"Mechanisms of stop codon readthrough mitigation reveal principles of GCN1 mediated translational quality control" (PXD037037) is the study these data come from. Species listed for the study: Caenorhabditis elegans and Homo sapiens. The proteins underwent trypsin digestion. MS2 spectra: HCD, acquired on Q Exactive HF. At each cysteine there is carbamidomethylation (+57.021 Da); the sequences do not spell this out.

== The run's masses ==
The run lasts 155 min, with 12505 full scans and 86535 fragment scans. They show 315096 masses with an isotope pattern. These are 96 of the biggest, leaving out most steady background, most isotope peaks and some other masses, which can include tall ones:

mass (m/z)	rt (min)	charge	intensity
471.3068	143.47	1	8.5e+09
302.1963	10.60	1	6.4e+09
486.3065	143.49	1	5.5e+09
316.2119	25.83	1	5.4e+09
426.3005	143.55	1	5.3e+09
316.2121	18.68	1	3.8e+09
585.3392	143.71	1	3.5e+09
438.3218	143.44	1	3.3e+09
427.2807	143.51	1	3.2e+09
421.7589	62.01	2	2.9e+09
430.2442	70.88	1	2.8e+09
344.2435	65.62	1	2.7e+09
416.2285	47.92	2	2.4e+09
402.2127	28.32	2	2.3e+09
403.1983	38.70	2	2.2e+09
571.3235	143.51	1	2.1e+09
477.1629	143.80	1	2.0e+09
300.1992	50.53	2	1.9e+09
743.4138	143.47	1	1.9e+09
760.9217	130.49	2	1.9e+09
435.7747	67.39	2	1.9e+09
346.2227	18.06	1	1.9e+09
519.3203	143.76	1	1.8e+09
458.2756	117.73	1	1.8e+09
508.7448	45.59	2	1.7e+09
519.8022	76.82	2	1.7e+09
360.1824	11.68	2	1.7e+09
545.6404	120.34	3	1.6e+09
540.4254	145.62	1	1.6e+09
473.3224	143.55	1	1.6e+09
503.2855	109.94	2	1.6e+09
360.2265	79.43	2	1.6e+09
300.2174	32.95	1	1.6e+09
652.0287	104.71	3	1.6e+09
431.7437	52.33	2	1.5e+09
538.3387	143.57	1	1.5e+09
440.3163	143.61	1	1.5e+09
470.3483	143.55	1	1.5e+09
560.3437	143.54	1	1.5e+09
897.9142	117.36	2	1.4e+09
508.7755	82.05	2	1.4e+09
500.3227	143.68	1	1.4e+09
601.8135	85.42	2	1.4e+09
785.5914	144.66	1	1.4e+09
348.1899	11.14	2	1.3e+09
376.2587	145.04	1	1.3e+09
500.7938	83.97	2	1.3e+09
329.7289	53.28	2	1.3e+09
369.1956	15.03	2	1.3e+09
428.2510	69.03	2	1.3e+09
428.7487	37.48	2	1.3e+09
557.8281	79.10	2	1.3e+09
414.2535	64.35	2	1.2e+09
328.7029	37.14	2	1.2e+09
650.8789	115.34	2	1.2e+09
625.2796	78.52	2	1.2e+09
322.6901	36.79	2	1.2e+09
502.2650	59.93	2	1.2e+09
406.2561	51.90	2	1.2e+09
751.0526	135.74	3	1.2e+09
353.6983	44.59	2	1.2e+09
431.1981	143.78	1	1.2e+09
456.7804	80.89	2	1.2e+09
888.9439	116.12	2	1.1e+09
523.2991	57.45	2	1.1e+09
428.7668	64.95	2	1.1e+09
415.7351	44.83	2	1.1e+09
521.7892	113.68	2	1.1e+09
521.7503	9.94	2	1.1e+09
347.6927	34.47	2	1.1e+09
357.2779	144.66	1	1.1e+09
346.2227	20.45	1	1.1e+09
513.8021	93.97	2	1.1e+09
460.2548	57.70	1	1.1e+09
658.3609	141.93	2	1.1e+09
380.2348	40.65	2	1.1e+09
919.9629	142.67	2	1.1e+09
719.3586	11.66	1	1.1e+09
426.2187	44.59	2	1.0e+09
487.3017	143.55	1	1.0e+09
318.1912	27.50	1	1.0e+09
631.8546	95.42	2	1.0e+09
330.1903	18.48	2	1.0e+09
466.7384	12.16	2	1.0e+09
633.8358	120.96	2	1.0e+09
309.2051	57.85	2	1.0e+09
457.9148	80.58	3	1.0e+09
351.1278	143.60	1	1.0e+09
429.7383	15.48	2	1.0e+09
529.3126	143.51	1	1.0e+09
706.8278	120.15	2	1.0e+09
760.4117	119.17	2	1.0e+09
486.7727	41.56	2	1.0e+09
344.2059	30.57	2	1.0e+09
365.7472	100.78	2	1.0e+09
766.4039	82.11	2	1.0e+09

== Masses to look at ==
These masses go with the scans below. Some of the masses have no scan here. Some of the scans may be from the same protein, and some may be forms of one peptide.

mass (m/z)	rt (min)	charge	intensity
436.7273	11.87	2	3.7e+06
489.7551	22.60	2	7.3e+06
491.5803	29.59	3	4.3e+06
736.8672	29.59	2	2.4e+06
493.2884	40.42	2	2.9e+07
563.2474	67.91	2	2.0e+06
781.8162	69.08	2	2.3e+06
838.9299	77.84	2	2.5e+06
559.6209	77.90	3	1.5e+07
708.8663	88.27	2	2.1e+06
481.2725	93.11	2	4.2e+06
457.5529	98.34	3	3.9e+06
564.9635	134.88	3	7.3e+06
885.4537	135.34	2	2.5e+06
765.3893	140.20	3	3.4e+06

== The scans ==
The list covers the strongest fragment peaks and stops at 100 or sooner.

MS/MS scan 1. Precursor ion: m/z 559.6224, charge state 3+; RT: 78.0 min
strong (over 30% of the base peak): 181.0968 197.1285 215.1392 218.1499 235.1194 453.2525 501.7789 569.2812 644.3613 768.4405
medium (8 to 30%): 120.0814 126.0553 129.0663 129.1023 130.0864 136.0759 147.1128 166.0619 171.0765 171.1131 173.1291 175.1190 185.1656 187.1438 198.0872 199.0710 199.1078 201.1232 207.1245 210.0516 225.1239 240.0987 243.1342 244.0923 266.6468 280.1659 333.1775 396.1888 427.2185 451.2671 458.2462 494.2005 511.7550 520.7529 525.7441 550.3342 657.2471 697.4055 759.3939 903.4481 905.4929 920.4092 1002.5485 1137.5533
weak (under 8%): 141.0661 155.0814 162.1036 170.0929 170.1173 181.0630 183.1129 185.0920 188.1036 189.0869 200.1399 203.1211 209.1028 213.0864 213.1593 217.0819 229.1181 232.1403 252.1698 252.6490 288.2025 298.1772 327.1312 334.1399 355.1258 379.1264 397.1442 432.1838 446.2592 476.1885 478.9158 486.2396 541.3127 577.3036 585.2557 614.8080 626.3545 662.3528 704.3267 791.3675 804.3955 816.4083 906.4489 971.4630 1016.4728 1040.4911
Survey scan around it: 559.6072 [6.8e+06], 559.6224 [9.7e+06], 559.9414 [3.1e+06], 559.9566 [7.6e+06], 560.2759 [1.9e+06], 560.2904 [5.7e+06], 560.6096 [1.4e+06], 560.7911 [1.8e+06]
Matched peaks: 129.1023 is y1-H2O; 130.0864 is y1-NH3; 147.1128 is y1; 200.1399 is y2-H2O; 201.1232 is y2-NH3; 215.1392 is a2; 218.1499 is y2; 225.1239 is b2-H2O; 243.1342 is b2; 280.1659 is int. PTV-H2O; 298.1772 is int. PTV; 333.1775 is y3; 397.1442 is int. HSGD; 427.2185 is int. DPTI; 446.2592 is y4; 478.9158 is y14+++; 494.2005 is int. PHSGD; 511.7550 is y10-H2O++; 520.7529 is y10++; 569.2812 is y11++; 626.3545 is y6-H2O; 644.3613 is y6; 759.3939 is y7; 816.4083 is y8; 903.4481 is y9; 1040.4911 is y10; 1137.5533 is y11
Shortlist:
1. ELPTVPHSGDPTIDAK (very high, 99%)
From: Ectonucleotide pyrophosphatase/phosphodiesterase family member 6 (CELE_T03G6.3, Q22129)
Probable second peptide in the scan: QSSEQDPHAFVYIR [z=3] - 175.1190 is y1; 288.2025 is y2; 451.2671 is y3; 550.3342 is y4; 697.4055 is y5; 768.4405 is y6; 1002.5485 is y8

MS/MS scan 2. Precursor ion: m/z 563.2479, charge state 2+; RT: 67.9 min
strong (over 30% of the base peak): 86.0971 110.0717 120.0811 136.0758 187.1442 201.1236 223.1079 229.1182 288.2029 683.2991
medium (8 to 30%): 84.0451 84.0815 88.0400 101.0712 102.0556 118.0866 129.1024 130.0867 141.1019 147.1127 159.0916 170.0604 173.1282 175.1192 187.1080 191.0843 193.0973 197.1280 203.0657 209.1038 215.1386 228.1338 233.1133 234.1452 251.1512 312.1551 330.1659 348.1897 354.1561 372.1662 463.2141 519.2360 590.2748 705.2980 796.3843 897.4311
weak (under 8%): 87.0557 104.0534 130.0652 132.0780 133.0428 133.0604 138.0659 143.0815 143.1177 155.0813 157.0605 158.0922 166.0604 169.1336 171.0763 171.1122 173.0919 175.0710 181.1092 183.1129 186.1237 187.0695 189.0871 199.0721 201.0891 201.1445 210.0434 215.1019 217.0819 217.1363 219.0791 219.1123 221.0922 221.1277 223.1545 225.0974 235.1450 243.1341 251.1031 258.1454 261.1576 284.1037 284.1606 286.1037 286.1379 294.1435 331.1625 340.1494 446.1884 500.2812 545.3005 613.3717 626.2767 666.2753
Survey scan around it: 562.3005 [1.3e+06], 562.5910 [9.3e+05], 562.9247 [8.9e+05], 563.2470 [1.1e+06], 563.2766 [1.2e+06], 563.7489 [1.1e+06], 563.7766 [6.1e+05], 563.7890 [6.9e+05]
Matched peaks: 88.0400 is immonium D; 110.0717 is immonium H; 118.0866 is y1; 120.0811 is immonium F; 136.0758 is immonium Y; 181.1092 is a2; 209.1038 is b2; 215.1019 is y2-H2O; 233.1133 is y2; 354.1561 is b3-H2O; 372.1662 is b3; 519.2360 is b4; 590.2748 is b5; 705.2980 is b6
Shortlist:
1. HAYFADTSDV (very high, 99%)
From: Cyclin-dependent-like kinase 5 (cdk-5, G5ECH7)

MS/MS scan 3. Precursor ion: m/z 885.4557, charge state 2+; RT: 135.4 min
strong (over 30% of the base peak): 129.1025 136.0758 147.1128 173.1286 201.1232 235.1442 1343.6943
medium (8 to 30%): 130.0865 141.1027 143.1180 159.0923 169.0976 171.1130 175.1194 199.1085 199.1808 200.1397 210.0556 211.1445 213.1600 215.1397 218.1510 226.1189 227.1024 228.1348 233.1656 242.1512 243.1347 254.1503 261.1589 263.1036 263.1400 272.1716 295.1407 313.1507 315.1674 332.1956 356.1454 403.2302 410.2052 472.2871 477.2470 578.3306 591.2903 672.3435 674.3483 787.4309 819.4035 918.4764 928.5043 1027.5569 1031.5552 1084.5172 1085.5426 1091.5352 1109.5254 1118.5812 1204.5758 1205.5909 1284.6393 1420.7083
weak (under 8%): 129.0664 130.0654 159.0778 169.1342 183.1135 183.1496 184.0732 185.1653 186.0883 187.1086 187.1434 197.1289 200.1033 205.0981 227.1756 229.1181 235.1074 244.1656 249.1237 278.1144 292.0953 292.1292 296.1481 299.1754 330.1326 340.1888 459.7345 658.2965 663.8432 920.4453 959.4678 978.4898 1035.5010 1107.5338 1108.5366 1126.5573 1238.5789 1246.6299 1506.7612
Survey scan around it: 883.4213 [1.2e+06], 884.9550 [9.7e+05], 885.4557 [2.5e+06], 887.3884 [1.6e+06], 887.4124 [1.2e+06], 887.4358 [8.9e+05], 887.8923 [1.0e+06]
Matched peaks: 136.0758 is immonium Y; 175.1194 is y1; 235.1442 is a2; 263.1400 is b2; 272.1716 is y2; 295.1407 is int. PQS-H2O; 313.1507 is int. PQS; 459.7345 is y8++; 472.2871 is y4; 663.8432 is y12-NH3++; 672.3435 is y12++; 674.3483 is y6; 787.4309 is y7; 918.4764 is y8; 1031.5552 is y9; 1118.5812 is y10; 1246.6299 is y11; 1343.6943 is y12; 1506.7612 is y13
Shortlist:
1. VYYPQSIMLSDVTPR via the M+1 peak (very high, 99%)
From: Egalitarian protein homolog (egal-1, Q17902)

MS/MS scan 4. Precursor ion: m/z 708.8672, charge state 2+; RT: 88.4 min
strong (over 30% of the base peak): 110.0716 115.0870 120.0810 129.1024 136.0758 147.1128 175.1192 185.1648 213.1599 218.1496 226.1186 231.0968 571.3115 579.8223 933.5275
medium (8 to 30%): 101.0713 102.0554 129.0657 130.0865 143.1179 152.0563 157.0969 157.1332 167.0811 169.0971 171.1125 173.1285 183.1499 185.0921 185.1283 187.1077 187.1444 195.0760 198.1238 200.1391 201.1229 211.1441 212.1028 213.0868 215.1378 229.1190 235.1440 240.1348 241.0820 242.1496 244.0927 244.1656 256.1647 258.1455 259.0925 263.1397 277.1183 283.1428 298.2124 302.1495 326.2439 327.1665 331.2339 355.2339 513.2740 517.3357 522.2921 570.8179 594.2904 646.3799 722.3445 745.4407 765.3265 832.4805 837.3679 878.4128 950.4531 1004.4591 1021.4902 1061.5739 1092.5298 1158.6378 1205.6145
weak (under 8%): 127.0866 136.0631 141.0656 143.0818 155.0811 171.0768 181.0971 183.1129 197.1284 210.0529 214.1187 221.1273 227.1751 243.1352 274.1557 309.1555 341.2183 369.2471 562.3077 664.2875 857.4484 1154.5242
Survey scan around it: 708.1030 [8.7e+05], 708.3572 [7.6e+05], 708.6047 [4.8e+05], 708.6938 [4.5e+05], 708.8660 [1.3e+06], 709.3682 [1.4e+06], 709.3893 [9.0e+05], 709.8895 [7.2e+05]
Matched peaks: 101.0713 is immonium Q; 102.0554 is a1; 129.1024 is y1-H2O; 130.0865 is y1-NH3; 147.1128 is y1; 200.1391 is y2-H2O; 201.1229 is y2-NH3; 218.1496 is y2; 231.0968 is a2; 241.0820 is b2-H2O; 259.0925 is b2; 309.1555 is int. PQT-H2O; 327.1665 is int. PQT; 331.2339 is y3; 517.3357 is y5; 522.2921 is y10-H2O++; 570.8179 is y11-H2O++; 571.3115 is y11-NH3++; 579.8223 is y11++; 646.3799 is y6; 745.4407 is y7; 832.4805 is y8; 933.5275 is y9; 1061.5739 is y10; 1158.6378 is y11
Shortlist:
1. EEPQTSVESVLAK (very high, 99%)
From: Copine family protein 1 (cpna-1, H2KYS8)

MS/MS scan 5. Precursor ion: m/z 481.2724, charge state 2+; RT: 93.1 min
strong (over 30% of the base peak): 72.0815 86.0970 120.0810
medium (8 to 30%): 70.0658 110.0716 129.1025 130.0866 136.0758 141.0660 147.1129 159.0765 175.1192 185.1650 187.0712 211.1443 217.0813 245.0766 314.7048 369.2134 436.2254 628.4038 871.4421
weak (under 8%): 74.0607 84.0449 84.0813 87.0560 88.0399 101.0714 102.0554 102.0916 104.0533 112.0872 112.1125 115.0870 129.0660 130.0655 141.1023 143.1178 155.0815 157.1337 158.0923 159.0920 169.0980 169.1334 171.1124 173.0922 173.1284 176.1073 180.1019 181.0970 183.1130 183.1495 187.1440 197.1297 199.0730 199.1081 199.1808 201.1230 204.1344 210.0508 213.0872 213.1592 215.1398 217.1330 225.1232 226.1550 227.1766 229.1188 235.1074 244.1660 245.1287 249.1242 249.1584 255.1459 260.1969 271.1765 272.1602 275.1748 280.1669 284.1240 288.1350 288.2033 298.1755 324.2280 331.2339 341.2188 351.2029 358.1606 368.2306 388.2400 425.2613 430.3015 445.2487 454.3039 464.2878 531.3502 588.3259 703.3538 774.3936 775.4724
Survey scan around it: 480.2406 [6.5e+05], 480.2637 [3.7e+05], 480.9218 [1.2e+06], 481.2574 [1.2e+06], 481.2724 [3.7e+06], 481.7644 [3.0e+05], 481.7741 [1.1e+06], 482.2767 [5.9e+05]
Matched peaks: 70.0658 is immonium P; 72.0815 is immonium V; 74.0607 is immonium T; 84.0813 is immonium K-NH3; 86.0970 is immonium L/I; 88.0399 is immonium D; 120.0810 is immonium F; 129.1025 is y1-H2O; 130.0866 is y1-NH3; 143.1178 is int. VA-CO; 147.1129 is y1; 159.0765 is a2; 171.1124 is int. VA; 173.1284 is int. TV-CO; 181.0970 is int. PT-H2O; 183.1130 is int. TV-H2O; 187.0712 is b2; 199.1081 is int. PT; 201.1230 is int. TV; 217.1330 is int. FP-CO; 245.1287 is int. FP; 260.1969 is y2; 272.1602 is int. TVA; 280.1669 is int. PTV-H2O; 298.1755 is int. PTV; 314.7048 is y6++; 331.2339 is y3; 369.2134 is int. PTVA; 388.2400 is y7++; 430.3015 is y4; 531.3502 is y5; 628.4038 is y6; 775.4724 is y7
Shortlist:
1. ADFPTVAIK (very high, 99%)
From: Conserved oligomeric Golgi complex subunit 4 (cogc-4, Q95XZ0)

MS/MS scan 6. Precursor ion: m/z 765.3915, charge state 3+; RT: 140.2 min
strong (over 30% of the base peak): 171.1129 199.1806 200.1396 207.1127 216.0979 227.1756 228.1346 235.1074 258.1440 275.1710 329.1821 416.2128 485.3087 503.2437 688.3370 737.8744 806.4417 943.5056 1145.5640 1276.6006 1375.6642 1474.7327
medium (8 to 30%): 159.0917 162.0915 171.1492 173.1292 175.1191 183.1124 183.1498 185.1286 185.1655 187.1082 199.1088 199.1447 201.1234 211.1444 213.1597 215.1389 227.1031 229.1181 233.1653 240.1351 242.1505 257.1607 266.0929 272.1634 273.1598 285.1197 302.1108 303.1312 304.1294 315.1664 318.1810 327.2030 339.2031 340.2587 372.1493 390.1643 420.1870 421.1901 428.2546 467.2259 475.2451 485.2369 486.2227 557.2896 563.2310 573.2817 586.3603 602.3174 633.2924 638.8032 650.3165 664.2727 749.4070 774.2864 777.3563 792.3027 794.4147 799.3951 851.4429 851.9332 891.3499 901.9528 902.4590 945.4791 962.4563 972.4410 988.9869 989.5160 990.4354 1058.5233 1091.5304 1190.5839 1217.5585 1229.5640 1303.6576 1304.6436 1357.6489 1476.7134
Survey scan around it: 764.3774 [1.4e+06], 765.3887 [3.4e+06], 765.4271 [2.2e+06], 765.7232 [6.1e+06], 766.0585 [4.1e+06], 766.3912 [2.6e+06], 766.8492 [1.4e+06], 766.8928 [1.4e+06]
Matched peaks: 171.1129 is b2; 257.1607 is y2-H2O; 258.1440 is y2-NH3; 275.1710 is y2; 285.1197 is int. STN-H2O; 303.1312 is int. STN; 318.1810 is b3; 327.2030 is int. NLV; 329.1821 is int. TNL; 339.2031 is int. PLQ; 390.1643 is int. SSTN; 416.2128 is int. STNL; 485.3087 is y4; 573.2817 is y10++; 586.3603 is y5; 638.8032 is y11++; 688.3370 is y12++; 737.8744 is y13++; 749.4070 is y6; 794.4147 is y14++; 806.4417 is y7; 851.4429 is y15++; 901.9528 is y16++; 902.4590 is b9-NH3; 943.5056 is y8; 945.4791 is y17++; 988.9869 is y18++; 1058.5233 is y9; 1145.5640 is y10; 1276.6006 is y11; 1357.6489 is y12-H2O; 1375.6642 is y12; 1474.7327 is y13
Shortlist:
1. GLFSSTNLVVMSDHGYTPLQK (very high, 99%)
From: Ectonucleotide pyrophosphatase/phosphodiesterase family member 6 (CELE_T03G6.3, Q22129)

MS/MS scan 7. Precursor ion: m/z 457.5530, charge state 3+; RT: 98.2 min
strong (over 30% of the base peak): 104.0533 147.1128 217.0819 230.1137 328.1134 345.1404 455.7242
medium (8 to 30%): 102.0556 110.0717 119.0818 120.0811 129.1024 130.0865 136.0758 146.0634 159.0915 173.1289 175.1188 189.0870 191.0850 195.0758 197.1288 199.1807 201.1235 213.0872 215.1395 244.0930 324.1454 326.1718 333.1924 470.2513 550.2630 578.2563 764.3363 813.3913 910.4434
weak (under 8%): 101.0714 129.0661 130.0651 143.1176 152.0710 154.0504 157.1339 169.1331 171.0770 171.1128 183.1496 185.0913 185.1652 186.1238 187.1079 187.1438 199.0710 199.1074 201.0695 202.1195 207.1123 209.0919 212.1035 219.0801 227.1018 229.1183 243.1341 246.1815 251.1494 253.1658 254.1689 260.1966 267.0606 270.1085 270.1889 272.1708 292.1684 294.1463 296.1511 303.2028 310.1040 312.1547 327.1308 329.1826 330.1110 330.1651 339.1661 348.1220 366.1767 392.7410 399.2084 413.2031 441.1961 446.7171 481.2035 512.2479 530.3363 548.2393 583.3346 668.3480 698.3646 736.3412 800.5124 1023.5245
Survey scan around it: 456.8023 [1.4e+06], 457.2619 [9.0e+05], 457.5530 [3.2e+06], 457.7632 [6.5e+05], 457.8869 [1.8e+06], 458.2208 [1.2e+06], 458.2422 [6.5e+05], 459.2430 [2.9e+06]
Matched peaks: 102.0556 is immonium E; 104.0533 is immonium M; 110.0717 is immonium H; 129.1024 is y1-H2O; 130.0865 is y1-NH3; 147.1128 is y1; 159.0915 is immonium W; 191.0850 is a2; 201.0695 is b2-H2O; 219.0801 is b2; 292.1684 is y4++; 312.1547 is int. SEL-H2O; 326.1718 is int. LPD; 328.1134 is int. PDD; 330.1110 is b3-H2O; 330.1651 is int. SEL; 333.1924 is y2; 348.1220 is b3; 366.1767 is int. DLH; 441.1961 is int. LPDD; 446.7171 is y7-H2O++; 455.7242 is y7++; 470.2513 is y3; 481.2035 is int. DDLH; 578.2563 is int. PDDLH; 583.3346 is y4; 698.3646 is y5; 764.3363 is int. PDDLHW; 813.3913 is y6; 910.4434 is y7; 1023.5245 is y8
Shortlist:
1. MSELPDDLHWK (very high, 99%)
From: Ectonucleotide pyrophosphatase/phosphodiesterase family member 6 (CELE_T03G6.3, Q22129)

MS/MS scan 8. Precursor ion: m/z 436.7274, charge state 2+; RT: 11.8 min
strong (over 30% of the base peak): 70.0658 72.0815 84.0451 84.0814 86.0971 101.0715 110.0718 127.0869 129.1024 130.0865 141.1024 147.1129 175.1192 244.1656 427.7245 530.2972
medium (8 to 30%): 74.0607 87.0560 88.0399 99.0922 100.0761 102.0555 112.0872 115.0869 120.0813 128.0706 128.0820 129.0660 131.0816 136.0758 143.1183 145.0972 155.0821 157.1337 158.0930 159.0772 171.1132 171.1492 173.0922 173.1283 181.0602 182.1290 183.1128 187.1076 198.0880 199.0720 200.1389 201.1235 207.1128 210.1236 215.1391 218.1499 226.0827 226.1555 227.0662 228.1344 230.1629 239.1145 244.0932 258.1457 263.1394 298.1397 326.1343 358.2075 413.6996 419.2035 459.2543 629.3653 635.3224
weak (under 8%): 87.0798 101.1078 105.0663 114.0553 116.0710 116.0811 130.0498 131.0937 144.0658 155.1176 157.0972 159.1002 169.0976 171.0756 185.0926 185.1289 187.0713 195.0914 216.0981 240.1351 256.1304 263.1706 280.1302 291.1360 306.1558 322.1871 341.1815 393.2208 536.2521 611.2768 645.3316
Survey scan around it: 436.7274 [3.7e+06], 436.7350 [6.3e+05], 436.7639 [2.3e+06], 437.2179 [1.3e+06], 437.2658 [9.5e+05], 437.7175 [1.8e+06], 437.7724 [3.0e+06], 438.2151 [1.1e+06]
Matched peaks: 70.0658 is immonium P; 72.0815 is immonium V; 74.0607 is immonium T; 84.0451 is immonium Q-NH3; 84.0814 is immonium K-NH3; 87.0560 is immonium N; 88.0399 is immonium D; 101.0715 is a1; 101.1078 is immonium K; 129.1024 is y1-H2O; 130.0865 is y1-NH3; 147.1129 is y1; 216.0981 is a2; 226.0827 is b2-H2O; 226.1555 is y2-H2O; 227.0662 is b2-NH3; 244.0932 is b2; 244.1656 is y2; 326.1343 is b3-NH3; 341.1815 is y3-NH3; 358.2075 is y3; 427.7245 is prec-H2O++; 459.2543 is y4; 530.2972 is y5; 611.2768 is b6-H2O; 629.3653 is y6
Shortlist:
1. QDVATNPK (very high, 99%)
From: Egalitarian protein homolog (egal-1, Q17902)

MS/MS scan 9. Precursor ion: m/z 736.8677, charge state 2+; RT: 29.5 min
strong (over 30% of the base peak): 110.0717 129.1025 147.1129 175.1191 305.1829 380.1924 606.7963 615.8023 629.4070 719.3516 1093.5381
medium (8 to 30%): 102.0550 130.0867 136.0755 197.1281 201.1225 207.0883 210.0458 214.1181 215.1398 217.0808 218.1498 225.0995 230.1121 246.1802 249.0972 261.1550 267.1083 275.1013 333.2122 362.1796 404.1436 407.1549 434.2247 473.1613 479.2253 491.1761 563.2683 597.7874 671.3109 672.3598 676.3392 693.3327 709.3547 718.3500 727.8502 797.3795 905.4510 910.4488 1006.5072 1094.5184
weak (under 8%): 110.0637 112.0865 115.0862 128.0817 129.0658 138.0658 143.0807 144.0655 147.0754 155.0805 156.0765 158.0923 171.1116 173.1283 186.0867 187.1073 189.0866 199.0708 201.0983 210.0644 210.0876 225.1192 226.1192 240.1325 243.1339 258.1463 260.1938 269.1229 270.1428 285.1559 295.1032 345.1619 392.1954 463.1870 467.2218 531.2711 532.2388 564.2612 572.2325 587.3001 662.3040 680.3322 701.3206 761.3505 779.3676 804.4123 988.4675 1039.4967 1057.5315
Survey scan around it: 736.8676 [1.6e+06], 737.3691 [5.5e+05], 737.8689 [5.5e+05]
Matched peaks: 102.0550 is immonium E; 110.0717 is immonium H; 129.1025 is y1-H2O; 130.0867 is y1-NH3; 147.1129 is y1; 189.0866 is int. ST; 199.0708 is int. ES-H2O; 201.1225 is y2-NH3; 207.0883 is int. HS-H2O; 215.1398 is a2; 217.0808 is int. ES; 218.1498 is y2; 225.0995 is int. HS; 230.1121 is int. TQ; 243.1339 is b2; 249.0972 is int. EH-H2O; 267.1083 is int. EH; 305.1829 is y3; 362.1796 is b3-H2O; 380.1924 is b3; 434.2247 is y4; 467.2218 is b4; 563.2683 is y5; 606.7963 is y11-H2O++; 615.8023 is y11++; 671.3109 is y12-H2O++; 779.3676 is b7-H2O; 797.3795 is b7; 804.4123 is y7; 905.4510 is y8; 1006.5072 is y9; 1039.4967 is b9; 1093.5381 is y10
Shortlist:
1. LEHSTTQIEESAK (very high, 99%)
From: Conserved oligomeric Golgi complex subunit 4 (cogc-4, Q95XZ0)

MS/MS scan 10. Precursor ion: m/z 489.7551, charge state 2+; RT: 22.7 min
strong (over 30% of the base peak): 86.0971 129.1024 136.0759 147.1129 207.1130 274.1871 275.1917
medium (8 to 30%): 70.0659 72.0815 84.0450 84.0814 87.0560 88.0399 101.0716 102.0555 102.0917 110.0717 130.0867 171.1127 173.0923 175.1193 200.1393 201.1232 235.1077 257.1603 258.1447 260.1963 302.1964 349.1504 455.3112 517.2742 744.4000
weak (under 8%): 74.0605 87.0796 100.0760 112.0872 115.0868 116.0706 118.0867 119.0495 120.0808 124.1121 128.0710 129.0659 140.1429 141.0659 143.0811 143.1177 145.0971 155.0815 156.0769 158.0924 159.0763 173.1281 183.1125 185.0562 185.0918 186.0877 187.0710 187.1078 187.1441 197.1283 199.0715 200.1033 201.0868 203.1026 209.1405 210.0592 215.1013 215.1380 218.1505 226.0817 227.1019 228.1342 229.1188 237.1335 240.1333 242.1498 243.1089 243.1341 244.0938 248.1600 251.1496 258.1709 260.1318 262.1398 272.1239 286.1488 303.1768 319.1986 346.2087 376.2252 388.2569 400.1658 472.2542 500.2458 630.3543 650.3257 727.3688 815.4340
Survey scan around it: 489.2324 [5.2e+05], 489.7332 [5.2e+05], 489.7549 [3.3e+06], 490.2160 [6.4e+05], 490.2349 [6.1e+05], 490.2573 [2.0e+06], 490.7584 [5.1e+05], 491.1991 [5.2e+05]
Matched peaks: 84.0450 is immonium Q-NH3; 84.0814 is immonium K-NH3; 86.0971 is immonium L/I; 87.0560 is immonium N; 101.0716 is immonium Q; 129.1024 is y1-H2O; 130.0867 is y1-NH3; 136.0759 is immonium Y; 147.1129 is y1; 207.1130 is a2; 235.1077 is b2; 243.1089 is int. GNA; 257.1603 is y2-H2O; 258.1447 is y2-NH3; 346.2087 is y3; 349.1504 is b3; 500.2458 is y5-NH3; 517.2742 is y5; 630.3543 is y6; 727.3688 is y7-NH3; 744.4000 is y7; 815.4340 is y8
Shortlist:
1. YANIGNAQK (very high, 99%)
From: Ectonucleotide pyrophosphatase/phosphodiesterase family member 6 (CELE_T03G6.3, Q22129)

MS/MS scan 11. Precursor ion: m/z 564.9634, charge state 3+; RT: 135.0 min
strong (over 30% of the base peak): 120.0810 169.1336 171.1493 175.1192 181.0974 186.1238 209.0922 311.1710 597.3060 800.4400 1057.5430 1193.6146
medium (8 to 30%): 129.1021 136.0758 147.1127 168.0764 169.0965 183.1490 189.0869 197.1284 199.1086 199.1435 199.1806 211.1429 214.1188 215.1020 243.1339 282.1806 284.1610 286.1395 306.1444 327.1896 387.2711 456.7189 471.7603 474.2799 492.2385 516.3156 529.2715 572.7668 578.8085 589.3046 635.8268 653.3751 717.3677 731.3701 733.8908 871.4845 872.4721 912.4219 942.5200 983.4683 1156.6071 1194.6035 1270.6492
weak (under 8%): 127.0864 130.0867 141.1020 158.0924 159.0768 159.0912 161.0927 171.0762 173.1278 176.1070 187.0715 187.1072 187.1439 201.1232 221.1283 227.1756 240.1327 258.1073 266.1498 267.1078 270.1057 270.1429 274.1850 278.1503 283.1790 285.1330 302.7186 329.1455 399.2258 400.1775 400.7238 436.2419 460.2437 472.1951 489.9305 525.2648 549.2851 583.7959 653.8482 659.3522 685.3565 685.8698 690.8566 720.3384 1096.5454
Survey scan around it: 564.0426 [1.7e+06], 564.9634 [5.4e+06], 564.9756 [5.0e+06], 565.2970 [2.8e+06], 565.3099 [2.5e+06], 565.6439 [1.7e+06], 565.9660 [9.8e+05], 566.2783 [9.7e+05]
Matched peaks: 120.0810 is immonium F; 158.0924 is y1-NH3; 175.1192 is y1; 199.1086 is a2; 209.0922 is b2-H2O; 258.1073 is int. DAA; 274.1850 is y2; 286.1395 is int. VDA; 306.1444 is b3-H2O; 311.1710 is int. PVN; 327.1896 is y5++; 329.1455 is int. NVD; 387.2711 is y3; 400.7238 is y6++; 436.2419 is y7++; 471.7603 is y8++; 516.3156 is y4; 525.2648 is int. PVNVD; 529.2715 is y9++; 578.8085 is y10++; 635.8268 is y11++; 653.3751 is y5; 685.3565 is y12++; 733.8908 is y13++; 800.4400 is y6; 871.4845 is y7; 942.5200 is y8; 1057.5430 is y9; 1156.6071 is y10; 1270.6492 is y11
Shortlist:
1. EPPVNVDAAFHELVR (very high, 99%)
From: GTP binding protein (ras-2, G5EGA7)

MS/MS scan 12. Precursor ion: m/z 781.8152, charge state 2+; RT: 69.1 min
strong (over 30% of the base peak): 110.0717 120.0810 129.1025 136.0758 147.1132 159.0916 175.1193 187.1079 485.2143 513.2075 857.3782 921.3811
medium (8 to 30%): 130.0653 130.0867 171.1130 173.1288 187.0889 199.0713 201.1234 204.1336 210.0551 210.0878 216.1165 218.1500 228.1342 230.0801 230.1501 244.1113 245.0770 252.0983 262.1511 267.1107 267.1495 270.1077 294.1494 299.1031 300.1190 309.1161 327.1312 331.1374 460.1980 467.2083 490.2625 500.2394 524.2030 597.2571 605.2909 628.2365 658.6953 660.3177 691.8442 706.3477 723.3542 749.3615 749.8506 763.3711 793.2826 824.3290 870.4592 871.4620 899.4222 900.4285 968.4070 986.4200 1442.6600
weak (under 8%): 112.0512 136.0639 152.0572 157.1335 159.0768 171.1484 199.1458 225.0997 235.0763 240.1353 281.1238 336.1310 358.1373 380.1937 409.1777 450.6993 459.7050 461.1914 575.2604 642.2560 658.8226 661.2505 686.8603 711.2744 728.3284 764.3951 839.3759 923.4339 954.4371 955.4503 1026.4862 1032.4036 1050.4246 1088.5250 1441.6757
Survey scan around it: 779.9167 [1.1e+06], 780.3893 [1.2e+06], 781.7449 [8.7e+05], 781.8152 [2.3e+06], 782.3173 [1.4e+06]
Matched peaks: 110.0717 is immonium H; 129.1025 is y1-H2O; 130.0867 is y1-NH3; 136.0758 is immonium Y; 147.1132 is y1; 159.0916 is immonium W; 230.1501 is y2-CH4SO; 252.0983 is b3-H2O; 270.1077 is b3; 294.1494 is y2; 309.1161 is b4-H2O; 327.1312 is b4; 409.1777 is y3; 461.1914 is y7++; 485.2143 is a5; 513.2075 is b5; 524.2030 is y4; 628.2365 is int. PYHDD; 642.2560 is b6; 824.3290 is y6; 857.3782 is y7-CH4SO; 921.3811 is y7; 986.4200 is y8-CH4SO; 1032.4036 is y8-H2O; 1050.4246 is y8
Shortlist:
1. [Gln->pyro-Glu]-QASGWEPYHDDM[Oxidation]K (very high, 99%)
From: Ectonucleotide pyrophosphatase/phosphodiesterase family member 6 (CELE_T03G6.3, Q22129)

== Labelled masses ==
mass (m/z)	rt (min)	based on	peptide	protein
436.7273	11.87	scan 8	QDVATNPK	egal-1
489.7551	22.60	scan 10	YANIGNAQK	Ectonucleotide pyrophosphatase/phosphodiesterase family member 6 (Q22129)
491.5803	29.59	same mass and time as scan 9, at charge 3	LEHSTTQIEESAK	cogc-4
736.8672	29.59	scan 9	LEHSTTQIEESAK	cogc-4
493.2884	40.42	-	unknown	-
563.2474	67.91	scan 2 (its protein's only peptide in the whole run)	HAYFADTSDV	cdk-5 (rests on one peptide)
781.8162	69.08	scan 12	[Gln->pyro-Glu]-QASGWEPYHDDM[Oxidation]K	Ectonucleotide pyrophosphatase/phosphodiesterase family member 6 (Q22129)
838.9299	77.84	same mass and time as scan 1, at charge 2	ELPTVPHSGDPTIDAK	Ectonucleotide pyrophosphatase/phosphodiesterase family member 6 (Q22129)
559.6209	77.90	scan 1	ELPTVPHSGDPTIDAK	Ectonucleotide pyrophosphatase/phosphodiesterase family member 6 (Q22129)
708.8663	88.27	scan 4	EEPQTSVESVLAK	cpna-1
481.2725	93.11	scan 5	ADFPTVAIK	cogc-4
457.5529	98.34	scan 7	MSELPDDLHWK	Ectonucleotide pyrophosphatase/phosphodiesterase family member 6 (Q22129)
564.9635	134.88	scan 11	EPPVNVDAAFHELVR	ras-2
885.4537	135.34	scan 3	VYYPQSIMLSDVTPR via the M+1 peak	egal-1
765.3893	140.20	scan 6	GLFSSTNLVVMSDHGYTPLQK	Ectonucleotide pyrophosphatase/phosphodiesterase family member 6 (Q22129)

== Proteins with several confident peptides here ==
- Scans 1, 6, 7, 10 and 12: 5 peptides of Ectonucleotide pyrophosphatase/phosphodiesterase family member 6 (CELE_T03G6.3, Q22129). These scans cover residues 195-203, 234-254, 321-331 and 353-381 of its 465 residues.
- Scans 3 and 8: 2 peptides of Egalitarian protein homolog (egal-1, Q17902). These scans cover residues 225-232 and 430-444 of its 574 residues.
- Scans 5 and 9: 2 peptides of Conserved oligomeric Golgi complex subunit 4 (cogc-4, Q95XZ0). These scans cover residues 599-611 and 790-798 of its 801 residues.